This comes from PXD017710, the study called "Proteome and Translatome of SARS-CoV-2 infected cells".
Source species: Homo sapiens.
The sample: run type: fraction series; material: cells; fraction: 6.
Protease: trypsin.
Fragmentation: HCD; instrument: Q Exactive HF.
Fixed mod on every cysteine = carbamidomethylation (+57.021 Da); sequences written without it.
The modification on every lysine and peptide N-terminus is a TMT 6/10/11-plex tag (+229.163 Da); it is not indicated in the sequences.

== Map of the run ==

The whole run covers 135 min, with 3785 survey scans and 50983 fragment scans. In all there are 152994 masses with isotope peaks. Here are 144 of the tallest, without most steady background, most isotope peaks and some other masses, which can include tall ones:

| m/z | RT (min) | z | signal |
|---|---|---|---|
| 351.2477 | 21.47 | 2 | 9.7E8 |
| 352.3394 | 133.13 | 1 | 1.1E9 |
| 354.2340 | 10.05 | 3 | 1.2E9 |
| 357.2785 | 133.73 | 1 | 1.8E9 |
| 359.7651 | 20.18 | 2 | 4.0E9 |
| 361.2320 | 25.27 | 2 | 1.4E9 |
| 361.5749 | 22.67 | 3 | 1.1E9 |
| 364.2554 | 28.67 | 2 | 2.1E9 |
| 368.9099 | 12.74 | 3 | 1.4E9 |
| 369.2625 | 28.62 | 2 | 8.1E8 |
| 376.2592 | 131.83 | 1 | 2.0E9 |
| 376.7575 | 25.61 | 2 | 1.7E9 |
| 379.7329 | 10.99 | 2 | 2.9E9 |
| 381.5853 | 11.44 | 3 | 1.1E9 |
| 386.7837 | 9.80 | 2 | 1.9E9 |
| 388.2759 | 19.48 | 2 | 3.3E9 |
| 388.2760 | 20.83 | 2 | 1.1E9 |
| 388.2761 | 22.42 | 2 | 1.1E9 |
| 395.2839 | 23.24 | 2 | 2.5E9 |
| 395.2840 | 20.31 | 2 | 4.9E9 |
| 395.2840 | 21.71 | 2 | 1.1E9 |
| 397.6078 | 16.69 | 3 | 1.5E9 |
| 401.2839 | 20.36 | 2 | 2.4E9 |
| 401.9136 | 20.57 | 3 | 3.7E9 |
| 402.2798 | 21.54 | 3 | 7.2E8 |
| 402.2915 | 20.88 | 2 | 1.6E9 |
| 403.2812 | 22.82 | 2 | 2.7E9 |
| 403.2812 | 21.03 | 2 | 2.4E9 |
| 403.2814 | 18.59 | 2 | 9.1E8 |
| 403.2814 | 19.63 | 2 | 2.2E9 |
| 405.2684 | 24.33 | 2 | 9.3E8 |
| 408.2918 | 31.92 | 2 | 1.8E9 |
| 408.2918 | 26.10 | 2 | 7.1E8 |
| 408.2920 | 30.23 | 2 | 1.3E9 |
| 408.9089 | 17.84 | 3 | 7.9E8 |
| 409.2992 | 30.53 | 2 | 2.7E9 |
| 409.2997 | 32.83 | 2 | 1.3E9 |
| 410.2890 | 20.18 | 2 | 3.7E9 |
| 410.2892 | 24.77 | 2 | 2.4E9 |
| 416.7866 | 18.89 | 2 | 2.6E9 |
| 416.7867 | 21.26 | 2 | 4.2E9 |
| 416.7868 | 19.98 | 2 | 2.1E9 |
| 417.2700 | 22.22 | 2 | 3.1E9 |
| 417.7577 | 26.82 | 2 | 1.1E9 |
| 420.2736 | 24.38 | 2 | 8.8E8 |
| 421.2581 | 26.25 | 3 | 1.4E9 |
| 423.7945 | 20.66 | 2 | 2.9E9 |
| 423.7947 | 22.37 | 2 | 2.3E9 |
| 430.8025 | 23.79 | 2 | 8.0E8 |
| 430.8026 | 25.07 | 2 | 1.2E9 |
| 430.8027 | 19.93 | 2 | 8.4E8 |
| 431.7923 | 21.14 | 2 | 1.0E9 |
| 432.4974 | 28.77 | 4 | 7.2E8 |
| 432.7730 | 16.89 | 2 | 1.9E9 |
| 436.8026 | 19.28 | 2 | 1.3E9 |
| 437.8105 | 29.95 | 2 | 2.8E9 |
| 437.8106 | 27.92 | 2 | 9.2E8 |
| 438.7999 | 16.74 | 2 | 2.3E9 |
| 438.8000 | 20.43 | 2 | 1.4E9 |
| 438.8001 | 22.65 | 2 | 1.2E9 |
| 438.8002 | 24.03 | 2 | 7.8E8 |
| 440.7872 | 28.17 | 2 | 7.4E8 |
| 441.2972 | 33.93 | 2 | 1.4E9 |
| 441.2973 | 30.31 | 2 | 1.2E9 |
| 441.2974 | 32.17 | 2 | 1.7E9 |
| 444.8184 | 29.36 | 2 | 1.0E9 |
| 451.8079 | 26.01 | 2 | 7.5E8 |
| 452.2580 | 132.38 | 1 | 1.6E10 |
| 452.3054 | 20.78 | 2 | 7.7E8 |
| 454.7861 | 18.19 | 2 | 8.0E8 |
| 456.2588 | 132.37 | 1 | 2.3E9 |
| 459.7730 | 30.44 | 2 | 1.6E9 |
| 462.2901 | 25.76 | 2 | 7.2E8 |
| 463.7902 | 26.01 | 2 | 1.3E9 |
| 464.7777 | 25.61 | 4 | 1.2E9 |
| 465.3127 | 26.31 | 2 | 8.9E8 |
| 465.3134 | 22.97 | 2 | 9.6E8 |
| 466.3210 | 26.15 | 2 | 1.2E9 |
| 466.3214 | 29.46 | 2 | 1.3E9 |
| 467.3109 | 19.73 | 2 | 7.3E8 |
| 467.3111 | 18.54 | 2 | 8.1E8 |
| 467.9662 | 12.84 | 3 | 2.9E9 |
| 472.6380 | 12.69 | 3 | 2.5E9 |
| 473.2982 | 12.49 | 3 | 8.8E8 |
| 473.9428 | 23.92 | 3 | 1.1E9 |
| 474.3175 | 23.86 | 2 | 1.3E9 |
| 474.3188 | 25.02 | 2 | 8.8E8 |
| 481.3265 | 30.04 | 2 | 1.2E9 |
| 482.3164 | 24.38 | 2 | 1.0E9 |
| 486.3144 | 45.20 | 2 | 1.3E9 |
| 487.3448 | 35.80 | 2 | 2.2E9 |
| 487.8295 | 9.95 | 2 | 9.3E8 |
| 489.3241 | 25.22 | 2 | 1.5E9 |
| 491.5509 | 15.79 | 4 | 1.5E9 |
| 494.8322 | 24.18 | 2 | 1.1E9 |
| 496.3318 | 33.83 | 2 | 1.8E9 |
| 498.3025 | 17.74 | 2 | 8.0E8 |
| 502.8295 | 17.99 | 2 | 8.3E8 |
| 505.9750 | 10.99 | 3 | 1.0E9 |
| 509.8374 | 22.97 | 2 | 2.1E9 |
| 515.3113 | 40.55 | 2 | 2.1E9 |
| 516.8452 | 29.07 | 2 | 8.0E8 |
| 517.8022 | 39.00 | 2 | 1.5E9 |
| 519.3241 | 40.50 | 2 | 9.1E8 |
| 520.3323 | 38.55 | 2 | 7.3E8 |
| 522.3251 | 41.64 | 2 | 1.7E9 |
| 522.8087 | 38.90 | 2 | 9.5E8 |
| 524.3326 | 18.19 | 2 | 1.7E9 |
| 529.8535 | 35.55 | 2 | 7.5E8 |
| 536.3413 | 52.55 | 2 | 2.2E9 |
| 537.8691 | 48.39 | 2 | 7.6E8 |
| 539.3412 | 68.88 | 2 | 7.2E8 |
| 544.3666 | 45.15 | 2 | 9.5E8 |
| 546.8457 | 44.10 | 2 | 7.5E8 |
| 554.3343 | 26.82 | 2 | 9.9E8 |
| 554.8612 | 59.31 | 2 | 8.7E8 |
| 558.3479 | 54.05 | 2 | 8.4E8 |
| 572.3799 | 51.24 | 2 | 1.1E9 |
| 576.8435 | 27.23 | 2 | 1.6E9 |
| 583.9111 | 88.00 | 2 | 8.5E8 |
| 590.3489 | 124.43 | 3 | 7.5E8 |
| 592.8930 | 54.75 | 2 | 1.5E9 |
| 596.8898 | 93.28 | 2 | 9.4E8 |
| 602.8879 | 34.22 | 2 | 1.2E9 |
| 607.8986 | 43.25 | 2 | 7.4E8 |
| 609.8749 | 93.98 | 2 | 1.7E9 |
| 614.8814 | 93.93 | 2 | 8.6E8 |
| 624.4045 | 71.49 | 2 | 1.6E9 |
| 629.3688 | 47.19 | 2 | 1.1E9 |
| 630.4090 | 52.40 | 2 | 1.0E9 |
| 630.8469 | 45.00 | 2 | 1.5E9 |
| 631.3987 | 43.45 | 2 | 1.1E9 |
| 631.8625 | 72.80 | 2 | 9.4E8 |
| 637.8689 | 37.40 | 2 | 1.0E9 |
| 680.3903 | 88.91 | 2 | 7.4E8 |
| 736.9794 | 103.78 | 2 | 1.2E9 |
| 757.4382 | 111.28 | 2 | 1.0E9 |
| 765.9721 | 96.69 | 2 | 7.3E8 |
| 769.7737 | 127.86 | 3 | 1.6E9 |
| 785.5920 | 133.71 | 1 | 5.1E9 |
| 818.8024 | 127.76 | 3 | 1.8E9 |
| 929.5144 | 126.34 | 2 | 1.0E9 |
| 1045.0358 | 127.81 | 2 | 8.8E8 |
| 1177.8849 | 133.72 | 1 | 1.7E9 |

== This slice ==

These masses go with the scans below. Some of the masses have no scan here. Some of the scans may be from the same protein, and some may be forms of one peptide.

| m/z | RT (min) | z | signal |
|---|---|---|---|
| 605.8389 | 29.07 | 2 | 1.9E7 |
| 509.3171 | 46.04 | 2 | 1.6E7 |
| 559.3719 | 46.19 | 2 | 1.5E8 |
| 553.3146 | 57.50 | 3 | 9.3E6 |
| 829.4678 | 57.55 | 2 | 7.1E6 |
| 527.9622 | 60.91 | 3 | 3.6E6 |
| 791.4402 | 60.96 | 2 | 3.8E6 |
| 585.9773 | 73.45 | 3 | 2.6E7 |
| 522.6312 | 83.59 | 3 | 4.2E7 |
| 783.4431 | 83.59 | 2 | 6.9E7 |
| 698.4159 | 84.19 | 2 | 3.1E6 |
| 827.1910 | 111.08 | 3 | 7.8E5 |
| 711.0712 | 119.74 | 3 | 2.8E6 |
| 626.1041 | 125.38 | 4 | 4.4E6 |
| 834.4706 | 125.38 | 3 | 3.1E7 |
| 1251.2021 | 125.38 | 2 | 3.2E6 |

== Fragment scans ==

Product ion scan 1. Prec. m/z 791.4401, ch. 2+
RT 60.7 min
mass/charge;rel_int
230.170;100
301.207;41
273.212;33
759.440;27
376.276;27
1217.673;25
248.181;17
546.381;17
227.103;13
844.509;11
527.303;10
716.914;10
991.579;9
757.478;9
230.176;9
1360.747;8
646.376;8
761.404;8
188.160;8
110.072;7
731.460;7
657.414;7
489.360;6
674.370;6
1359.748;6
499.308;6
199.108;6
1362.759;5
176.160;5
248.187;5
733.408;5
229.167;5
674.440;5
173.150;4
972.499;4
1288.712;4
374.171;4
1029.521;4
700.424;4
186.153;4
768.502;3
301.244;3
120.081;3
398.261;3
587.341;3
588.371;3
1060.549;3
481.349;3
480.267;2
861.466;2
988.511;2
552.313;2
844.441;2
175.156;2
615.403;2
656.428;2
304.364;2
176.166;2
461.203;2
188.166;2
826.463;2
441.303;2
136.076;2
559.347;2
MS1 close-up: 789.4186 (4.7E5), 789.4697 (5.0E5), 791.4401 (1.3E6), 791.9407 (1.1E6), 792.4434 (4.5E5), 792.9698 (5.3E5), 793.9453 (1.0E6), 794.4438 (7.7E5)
Fragment annotation:
376.28	y1+ +K
489.36	y2+ +L
546.38	y3+ +G
674.44	y4+ +Q
301.21	b1+ +A
398.26	b2+ +P
527.30	b3+ +E
674.37	b4+ +F
761.40	b5+ +S
656.43	y4-H2O+
657.41	y4-NH3+
757.48	y5-CH4SO+
844.51	y6-CH4SO+
991.58	y7-CH4SO+
1217.67	y9-CH4SO+
844.44	b6-CH4SO+
972.50	b7-CH4SO+
1029.52	b8-CH4SO+
273.21	a1+
499.31	a3+
646.38	a4+
733.41	a5+
759.44	parent-CH4SO++
374.17	int PEF
461.20	int PEFS
120.08	F immonium
230.17	intact tag
Best hit: APEFSM(+15.99)QGLK
ID confidence: 99%

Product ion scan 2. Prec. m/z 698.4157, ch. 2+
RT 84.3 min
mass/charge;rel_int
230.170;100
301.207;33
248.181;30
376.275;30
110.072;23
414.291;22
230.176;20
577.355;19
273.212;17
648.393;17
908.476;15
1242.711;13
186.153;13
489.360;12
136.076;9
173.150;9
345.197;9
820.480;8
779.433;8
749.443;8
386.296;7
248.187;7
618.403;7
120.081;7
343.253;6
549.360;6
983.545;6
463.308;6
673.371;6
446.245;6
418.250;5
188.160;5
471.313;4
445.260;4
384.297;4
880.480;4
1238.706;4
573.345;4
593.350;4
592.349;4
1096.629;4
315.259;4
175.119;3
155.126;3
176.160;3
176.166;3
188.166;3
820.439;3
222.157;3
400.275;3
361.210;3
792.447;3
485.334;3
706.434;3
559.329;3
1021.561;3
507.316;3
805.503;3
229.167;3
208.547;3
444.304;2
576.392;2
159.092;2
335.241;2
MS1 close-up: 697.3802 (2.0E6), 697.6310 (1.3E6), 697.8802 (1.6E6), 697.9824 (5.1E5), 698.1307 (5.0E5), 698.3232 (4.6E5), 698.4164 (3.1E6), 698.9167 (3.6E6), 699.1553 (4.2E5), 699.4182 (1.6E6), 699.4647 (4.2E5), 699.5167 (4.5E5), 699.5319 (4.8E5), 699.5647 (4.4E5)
Fragment annotation:
376.28	y1+ +K
463.31	y2+ +S
576.39	y3+ +L
345.20	b1+ +D
446.25	b2+ +T
559.33	b3+ +I
673.37	b4+ +N
820.44	b5+ +F
706.43	y4-NH3+
820.48	y5-NH3+
418.25	a2+
792.45	a5+
120.08	F immonium
230.17	intact tag
Best hit: DTINFLSK
ID confidence: 90%

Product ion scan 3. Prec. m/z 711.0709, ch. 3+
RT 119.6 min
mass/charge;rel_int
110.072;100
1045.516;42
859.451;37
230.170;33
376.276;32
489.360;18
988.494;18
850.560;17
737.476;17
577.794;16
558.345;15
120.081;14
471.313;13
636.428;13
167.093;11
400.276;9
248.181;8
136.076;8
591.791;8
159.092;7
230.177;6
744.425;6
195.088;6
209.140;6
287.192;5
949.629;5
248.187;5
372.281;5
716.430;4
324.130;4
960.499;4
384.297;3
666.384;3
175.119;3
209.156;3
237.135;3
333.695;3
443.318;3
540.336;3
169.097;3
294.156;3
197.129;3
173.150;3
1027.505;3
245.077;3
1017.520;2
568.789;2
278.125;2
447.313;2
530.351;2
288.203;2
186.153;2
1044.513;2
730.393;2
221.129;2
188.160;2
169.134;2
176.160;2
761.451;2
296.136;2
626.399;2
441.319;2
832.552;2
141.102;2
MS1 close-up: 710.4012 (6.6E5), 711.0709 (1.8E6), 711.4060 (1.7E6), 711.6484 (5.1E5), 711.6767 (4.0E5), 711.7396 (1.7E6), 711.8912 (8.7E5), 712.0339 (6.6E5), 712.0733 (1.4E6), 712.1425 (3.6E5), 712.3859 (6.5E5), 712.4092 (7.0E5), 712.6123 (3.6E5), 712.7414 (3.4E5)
Fragment annotation:
376.28	y1+ +K
489.36	y2+ +L
636.43	y3+ +F
737.48	y4+ +T
850.56	y5+ +L
949.63	y6+ +V
287.19	b1+ +G
400.28	b2+ +L
471.31	b3+ +A
558.35	b4+ +S
744.43	b5+ +W
859.45	b6+ +D
988.49	b7+ +E
1045.52	b8+ +G
591.79	b9++ +H
832.55	y5-H2O+
540.34	b4-H2O+
1027.51	b8-H2O+
372.28	a2+
443.32	a3+
530.35	a4+
716.43	a5+
960.50	a7+
1017.52	a8+
167.09	int GH-CO
195.09	int GH
209.14	int HV-CO
237.14	int HV
245.08	int DE
294.16	int GHV
324.13	int EGH
110.07	H immonium
120.08	F immonium
159.09	W immonium
230.17	intact tag
Best hit: GLASWDEGHVLTFLK
ID confidence: 99%

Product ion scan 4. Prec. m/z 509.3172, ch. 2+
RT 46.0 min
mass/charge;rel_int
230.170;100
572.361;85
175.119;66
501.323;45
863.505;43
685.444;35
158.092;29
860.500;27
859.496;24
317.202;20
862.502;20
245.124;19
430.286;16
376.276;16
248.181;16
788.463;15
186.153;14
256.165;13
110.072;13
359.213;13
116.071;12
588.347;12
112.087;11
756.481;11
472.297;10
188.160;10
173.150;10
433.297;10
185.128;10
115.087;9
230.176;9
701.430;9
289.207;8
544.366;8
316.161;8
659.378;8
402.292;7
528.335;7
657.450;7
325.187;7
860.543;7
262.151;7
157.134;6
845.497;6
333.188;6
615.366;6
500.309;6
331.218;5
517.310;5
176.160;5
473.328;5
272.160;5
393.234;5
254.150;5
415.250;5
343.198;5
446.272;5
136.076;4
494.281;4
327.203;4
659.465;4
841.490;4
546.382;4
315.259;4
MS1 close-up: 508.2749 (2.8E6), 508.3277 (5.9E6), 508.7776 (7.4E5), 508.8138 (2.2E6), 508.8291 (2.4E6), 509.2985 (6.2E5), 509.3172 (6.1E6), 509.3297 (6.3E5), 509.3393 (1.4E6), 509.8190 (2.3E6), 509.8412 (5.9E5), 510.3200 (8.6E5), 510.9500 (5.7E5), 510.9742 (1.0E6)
Fragment annotation:
175.12	y1+ +R
262.15	y2+ +S
333.19	y3+ +A
446.27	y4+ +L
517.31	y5+ +A
588.35	y6+ +A
701.43	y7+ +L
317.20	b1+ +S
430.29	b2+ +L
501.32	b3+ +A
572.36	b4+ +A
685.44	b5+ +L
756.48	b6+ +A
158.09	y1-NH3+
245.12	y2-NH3+
316.16	y3-NH3+
289.21	a1+
402.29	a2+
473.33	a3+
544.37	a4+
657.45	a5+
500.31	parent-H2O++
157.13	int LA-CO
185.13	int LA
254.15	int LAS-H2O
256.17	int LAA
272.16	int LAS
327.20	int AALA
343.20	int ALAS
112.09	R-NH3 immonium
230.17	intact tag
Best hit: SLAALASR
ID confidence: 99%

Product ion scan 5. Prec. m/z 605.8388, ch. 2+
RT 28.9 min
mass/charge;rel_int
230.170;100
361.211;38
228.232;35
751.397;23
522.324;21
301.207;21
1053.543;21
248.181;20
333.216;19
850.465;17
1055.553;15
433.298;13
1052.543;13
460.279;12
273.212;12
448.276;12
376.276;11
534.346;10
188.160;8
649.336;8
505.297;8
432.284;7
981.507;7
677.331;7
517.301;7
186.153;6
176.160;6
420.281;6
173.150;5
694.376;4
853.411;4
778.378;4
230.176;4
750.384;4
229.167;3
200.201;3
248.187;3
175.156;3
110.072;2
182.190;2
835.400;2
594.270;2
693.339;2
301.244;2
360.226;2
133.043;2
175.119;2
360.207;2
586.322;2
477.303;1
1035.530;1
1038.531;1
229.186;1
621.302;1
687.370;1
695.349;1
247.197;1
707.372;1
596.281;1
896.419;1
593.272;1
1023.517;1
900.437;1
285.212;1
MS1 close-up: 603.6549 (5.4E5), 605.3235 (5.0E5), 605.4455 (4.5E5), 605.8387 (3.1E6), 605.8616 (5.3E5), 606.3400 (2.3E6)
Fragment annotation:
376.28	y1+ +K
433.30	y2+ +G
534.35	y3+ +T
694.38	y4+ +C
751.40	y5+ +G
850.47	y6+ +V
361.21	b1+ +M
460.28	b2+ +V
517.30	b3+ +G
677.33	b4+ +C
778.38	b5+ +T
835.40	b6+ +G
333.22	a1+
432.28	a2+
649.34	a4+
750.38	a5+
133.04	C(cam) immonium
230.17	intact tag
Best hit: MVGCTGK
ID confidence: 99%

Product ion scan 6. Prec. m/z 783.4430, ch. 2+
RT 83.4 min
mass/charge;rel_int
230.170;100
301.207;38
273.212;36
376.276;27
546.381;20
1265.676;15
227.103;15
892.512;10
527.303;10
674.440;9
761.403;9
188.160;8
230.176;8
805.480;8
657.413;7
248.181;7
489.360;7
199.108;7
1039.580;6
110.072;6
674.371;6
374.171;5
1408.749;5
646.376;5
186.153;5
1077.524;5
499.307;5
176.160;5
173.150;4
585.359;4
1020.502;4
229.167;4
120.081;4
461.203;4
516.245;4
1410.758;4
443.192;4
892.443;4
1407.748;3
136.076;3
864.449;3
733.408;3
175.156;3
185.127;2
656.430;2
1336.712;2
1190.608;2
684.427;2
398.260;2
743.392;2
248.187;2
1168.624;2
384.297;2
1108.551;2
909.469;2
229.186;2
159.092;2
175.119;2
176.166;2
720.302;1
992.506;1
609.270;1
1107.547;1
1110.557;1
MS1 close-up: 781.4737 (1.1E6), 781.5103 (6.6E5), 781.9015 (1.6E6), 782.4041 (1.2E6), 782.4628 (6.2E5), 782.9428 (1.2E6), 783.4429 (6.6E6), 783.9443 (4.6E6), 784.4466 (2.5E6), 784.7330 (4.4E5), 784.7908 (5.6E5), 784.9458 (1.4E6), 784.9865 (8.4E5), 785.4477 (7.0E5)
Relative to scan 1, this peptide measures about 15.99 Da lighter. Recurring here: scan 1's b2+, b3+, b4+, b5+, y1+, y2+, y3+ and y4+.
Fragment annotation:
376.28	y1+ +K
489.36	y2+ +L
546.38	y3+ +G
674.44	y4+ +Q
805.48	y5+ +M
892.51	y6+ +S
1039.58	y7+ +F
1168.62	y8+ +E
1265.68	y9+ +P
301.21	b1+ +A
398.26	b2+ +P
527.30	b3+ +E
674.37	b4+ +F
761.40	b5+ +S
892.44	b6+ +M
1020.50	b7+ +Q
1077.52	b8+ +G
1190.61	b9+ +L
656.43	y4-H2O+
657.41	y4-NH3+
743.39	b5-H2O+
273.21	a1+
499.31	a3+
646.38	a4+
733.41	a5+
864.45	a6+
992.51	a7+
199.11	int PE-CO
227.10	int PE
374.17	int PEF
461.20	int PEFS
720.30	int PEFSMQ
120.08	F immonium
230.17	intact tag
Best hit: APEFSMQGLK
ID confidence: 99%

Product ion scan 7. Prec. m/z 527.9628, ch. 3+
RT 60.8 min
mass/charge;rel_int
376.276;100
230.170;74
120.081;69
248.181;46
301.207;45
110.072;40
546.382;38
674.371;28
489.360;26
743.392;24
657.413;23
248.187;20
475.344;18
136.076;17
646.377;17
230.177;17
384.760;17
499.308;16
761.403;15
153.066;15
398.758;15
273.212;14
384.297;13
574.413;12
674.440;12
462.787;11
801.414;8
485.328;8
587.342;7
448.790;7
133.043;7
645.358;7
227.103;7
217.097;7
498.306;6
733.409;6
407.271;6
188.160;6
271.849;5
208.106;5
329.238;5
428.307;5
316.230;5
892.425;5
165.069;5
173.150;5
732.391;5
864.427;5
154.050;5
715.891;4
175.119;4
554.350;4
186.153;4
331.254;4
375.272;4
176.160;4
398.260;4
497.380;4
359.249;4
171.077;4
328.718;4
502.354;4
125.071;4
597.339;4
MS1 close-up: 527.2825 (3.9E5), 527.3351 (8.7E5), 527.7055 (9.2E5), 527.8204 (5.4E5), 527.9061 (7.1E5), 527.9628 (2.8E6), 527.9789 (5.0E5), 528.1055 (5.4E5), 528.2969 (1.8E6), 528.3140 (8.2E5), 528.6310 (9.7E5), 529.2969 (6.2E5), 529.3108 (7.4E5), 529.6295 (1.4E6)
The same neutral mass as scan 1, at another charge and at about the same time. Recurring here: that scan's b1+, b2+, b4+, b5+, y1+, y2+, y3+ and y4+.
Fragment annotation:
376.28	y1+ +K
489.36	y2+ +L
546.38	y3+ +G
674.44	y4+ +Q
301.21	b1+ +A
398.26	b2+ +P
674.37	b4+ +EF
761.40	b5+ +S
359.25	y1-NH3+
657.41	y4-NH3+
743.39	b5-H2O+
273.21	a1+
499.31	a3+
646.38	a4+
733.41	a5+
227.10	int PE
120.08	F immonium
230.17	intact tag
Best hit: APEFSM(+15.99)QGLK
ID confidence: 99%

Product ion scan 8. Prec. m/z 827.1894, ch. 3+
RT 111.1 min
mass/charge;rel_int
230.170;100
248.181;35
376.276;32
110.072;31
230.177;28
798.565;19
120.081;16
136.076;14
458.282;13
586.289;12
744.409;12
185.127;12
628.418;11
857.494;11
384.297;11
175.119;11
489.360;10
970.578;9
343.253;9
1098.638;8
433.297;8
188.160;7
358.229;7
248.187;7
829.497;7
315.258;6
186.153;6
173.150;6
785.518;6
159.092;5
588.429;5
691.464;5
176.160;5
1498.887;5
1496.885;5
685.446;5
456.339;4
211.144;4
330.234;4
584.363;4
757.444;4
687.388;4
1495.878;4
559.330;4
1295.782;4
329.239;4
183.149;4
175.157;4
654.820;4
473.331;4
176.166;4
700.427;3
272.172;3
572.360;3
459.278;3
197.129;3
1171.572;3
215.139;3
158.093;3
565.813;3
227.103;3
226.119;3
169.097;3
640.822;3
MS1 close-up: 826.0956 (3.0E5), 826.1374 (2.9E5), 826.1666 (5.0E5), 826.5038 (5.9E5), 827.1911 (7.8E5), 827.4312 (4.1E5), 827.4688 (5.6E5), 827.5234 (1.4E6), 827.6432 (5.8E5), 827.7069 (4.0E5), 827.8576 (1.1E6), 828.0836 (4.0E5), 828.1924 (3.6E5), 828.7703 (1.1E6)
Fragment annotation:
376.28	y1+ +K
489.36	y2+ +L
588.43	y3+ +V
798.57	y5+ +PI
691.46	y8++ +PEK
343.25	b1+ +L
458.28	b2+ +D
559.33	b3+ +T
687.39	b4+ +Q
744.41	b5+ +G
857.49	b6+ +L
970.58	b7+ +L
1098.64	b8+ +Q
315.26	a1+
829.50	a6+
584.36	int PEK
230.17	intact tag
Best hit: LDTQGLLQPEKPIVLK
ID confidence: 99%

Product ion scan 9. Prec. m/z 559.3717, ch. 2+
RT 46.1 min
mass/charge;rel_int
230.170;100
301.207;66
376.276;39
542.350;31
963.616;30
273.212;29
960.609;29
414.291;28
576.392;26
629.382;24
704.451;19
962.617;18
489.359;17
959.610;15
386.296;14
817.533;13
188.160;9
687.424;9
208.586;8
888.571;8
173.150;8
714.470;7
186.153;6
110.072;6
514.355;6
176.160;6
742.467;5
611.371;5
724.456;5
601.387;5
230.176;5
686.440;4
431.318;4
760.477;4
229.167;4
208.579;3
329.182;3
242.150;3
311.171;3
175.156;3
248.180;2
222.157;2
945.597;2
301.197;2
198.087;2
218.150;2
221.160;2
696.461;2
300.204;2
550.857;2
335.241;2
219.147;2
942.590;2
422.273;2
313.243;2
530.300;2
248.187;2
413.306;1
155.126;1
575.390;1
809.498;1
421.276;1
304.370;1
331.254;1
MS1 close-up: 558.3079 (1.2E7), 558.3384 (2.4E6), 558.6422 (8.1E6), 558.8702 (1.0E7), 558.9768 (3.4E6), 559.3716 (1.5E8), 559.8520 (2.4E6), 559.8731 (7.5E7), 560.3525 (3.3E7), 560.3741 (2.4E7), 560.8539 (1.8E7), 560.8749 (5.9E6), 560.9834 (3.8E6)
Fragment annotation: nothing assigned
Best hit: no confident match

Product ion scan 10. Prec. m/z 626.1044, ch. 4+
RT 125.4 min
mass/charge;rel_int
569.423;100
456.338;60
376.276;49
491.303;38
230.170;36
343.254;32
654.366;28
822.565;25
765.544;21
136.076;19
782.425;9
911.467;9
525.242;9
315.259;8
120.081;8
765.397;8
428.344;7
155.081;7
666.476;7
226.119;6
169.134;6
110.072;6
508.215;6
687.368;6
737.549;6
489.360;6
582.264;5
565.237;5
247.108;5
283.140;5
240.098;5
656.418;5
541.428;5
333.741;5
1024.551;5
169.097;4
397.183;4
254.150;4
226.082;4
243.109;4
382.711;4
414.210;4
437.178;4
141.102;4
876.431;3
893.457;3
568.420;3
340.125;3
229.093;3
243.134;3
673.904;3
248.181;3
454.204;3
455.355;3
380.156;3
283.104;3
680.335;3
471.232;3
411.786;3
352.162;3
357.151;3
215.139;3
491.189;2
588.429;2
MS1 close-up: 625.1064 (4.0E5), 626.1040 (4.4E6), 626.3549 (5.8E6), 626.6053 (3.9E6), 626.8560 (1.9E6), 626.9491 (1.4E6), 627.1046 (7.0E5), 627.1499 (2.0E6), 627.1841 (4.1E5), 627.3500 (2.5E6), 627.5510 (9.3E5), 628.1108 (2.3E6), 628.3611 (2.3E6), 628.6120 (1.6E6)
Fragment annotation:
376.28	y1+ +K
491.30	y2+ +D
654.37	y3+ +Y
782.43	y4+ +Q
911.47	y5+ +E
1024.55	y6+ +L
343.25	b1+ +L
456.34	b2+ +I
569.42	b3+ +L
666.48	b4+ +P
765.54	b5+ +V
822.57	b6+ +G
765.40	y4-NH3+
382.71	y4-H2O++
893.46	y5-H2O+
315.26	a1+
428.34	a2+
541.43	a3+
737.55	a5+
141.10	int PA-CO
155.08	int GP
169.10	int PA
215.14	int LE-CO
226.12	int GPA
229.09	int GGN
243.11	int NQ
243.13	int LE
254.15	int PVG
283.14	int GPAG
357.15	int GGNQ
397.18	int PAGGN
525.24	int PAGGNQ
136.08	Y immonium
230.17	intact tag
Best hit: LILPVGPAGGNQMLEQYDK
ID confidence: 99%

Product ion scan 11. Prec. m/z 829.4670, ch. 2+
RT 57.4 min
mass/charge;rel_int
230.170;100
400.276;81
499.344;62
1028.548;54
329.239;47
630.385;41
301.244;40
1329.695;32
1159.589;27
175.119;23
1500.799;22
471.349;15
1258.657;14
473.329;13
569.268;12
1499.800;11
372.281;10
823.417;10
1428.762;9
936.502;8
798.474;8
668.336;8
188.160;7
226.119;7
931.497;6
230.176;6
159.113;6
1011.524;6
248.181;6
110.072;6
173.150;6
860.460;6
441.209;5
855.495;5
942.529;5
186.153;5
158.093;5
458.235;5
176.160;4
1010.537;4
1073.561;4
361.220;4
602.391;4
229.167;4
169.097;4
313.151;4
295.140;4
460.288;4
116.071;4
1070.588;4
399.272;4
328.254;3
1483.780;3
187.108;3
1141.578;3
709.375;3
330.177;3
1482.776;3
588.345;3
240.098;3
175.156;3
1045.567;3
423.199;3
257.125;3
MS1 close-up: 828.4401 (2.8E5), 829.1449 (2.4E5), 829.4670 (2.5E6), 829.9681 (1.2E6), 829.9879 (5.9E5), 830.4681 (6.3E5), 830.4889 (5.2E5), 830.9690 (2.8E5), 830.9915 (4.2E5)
Fragment annotation:
175.12	y1+ +R
361.22	y3+ +SV
460.29	y4+ +V
588.35	y5+ +Q
860.46	y8+ +GSQ
931.50	y9+ +A
1028.55	y10+ +P
1159.59	y11+ +M
1258.66	y12+ +V
1329.70	y13+ +A
329.24	b1+ +V
400.28	b2+ +A
499.34	b3+ +V
630.39	b4+ +M
798.47	b6+ +PA
855.50	b7+ +G
942.53	b8+ +S
1070.59	b9+ +Q
158.09	y1-NH3+
1010.54	y10-H2O+
1011.52	y10-NH3+
1141.58	y11-H2O+
301.24	a1+
372.28	a2+
471.35	a3+
602.39	a4+
159.11	int VS-CO
169.10	int PA
187.11	int VS
226.12	int PAG
257.13	int QQ
313.15	int PAGS
441.21	int PAGSQ
569.27	int PAGSQQ
230.17	intact tag
Best hit: VAVMPAGSQQVSVR
ID confidence: 99%

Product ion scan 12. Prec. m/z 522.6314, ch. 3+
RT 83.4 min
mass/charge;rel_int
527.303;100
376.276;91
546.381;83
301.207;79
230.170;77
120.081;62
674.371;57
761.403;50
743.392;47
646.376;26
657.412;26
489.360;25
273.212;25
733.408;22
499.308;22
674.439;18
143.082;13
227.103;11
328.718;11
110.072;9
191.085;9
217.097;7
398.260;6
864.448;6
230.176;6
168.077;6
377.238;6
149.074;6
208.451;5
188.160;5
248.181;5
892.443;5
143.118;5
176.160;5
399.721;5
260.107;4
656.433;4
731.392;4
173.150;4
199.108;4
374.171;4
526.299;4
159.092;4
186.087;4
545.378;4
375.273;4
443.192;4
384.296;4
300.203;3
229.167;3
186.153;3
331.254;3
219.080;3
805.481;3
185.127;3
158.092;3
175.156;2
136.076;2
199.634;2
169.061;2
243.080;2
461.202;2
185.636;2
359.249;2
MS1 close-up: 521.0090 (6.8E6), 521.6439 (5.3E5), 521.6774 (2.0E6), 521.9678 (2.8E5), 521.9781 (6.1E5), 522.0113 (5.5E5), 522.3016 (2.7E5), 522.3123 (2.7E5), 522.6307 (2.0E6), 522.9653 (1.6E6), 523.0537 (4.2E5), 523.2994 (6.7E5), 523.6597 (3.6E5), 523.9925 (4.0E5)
The same neutral mass as scan 6, at another charge and at about the same time. The peaks in common include scan 6's b4+, b5+, b6+, y1+, y2+, y3+, y4+ and y5+.
Fragment annotation:
376.28	y1+ +K
489.36	y2+ +L
546.38	y3+ +G
674.44	y4+ +Q
805.48	y5+ +M
301.21	b1+ +A
398.26	b2+ +P
527.30	b3+ +E
674.37	b4+ +F
761.40	b5+ +S
892.44	b6+ +M
359.25	y1-NH3+
656.43	y4-H2O+
657.41	y4-NH3+
743.39	b5-H2O+
273.21	a1+
499.31	a3+
646.38	a4+
733.41	a5+
864.45	a6+
158.09	int QG-CO
186.09	int QG
191.09	int SM-CO
199.11	int PE-CO
219.08	int SM
227.10	int PE
260.11	int MQ
374.17	int PEF
461.20	int PEFS
120.08	F immonium
230.17	intact tag
Best hit: APEFSMQGLK
ID confidence: 99%

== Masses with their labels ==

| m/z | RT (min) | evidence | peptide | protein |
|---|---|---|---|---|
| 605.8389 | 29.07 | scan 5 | MVGCTGK | PCMT1 |
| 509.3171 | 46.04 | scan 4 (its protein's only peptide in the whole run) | SLAALASR | MRPL20 (rests on one peptide) |
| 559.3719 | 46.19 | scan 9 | unknown | - |
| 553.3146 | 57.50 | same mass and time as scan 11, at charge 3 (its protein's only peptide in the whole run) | VAVMPAGSQQVSVR | STBD1 (rests on one peptide) |
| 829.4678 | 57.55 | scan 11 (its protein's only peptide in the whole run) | VAVMPAGSQQVSVR | STBD1 (rests on one peptide) |
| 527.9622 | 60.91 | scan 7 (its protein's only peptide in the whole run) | APEFSM(+15.99)QGLK | EPCAM (rests on one peptide) |
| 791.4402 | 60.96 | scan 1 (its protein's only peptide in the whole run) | APEFSM(+15.99)QGLK | EPCAM (rests on one peptide) |
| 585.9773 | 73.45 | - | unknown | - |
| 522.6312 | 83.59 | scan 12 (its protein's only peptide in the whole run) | APEFSMQGLK | EPCAM (rests on one peptide) |
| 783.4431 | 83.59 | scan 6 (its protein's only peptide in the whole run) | APEFSMQGLK | EPCAM (rests on one peptide) |
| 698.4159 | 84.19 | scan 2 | DTINFLSK | CYP3A5 |
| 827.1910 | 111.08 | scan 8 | LDTQGLLQPEKPIVLK | CYP3A5 |
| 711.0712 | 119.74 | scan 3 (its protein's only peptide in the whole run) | GLASWDEGHVLTFLK | QSOX2 (rests on one peptide) |
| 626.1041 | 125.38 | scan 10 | LILPVGPAGGNQMLEQYDK | PCMT1 |
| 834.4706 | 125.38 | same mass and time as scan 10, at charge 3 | LILPVGPAGGNQMLEQYDK | PCMT1 |
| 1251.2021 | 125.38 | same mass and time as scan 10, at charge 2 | LILPVGPAGGNQMLEQYDK | PCMT1 |

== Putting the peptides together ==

- Scans 2 and 8: 2 peptides of Cytochrome P450 3A5 (CYP3A5, P20815). These scans cover residues 244-251 and 476-491 of its 502 residues.
- Scans 5 and 10: 2 peptides of Protein-L-isoaspartate(D-aspartate) O-methyltransferase (PCMT1, P22061). These scans cover residues 99-105 and 179-197 of its 227 residues.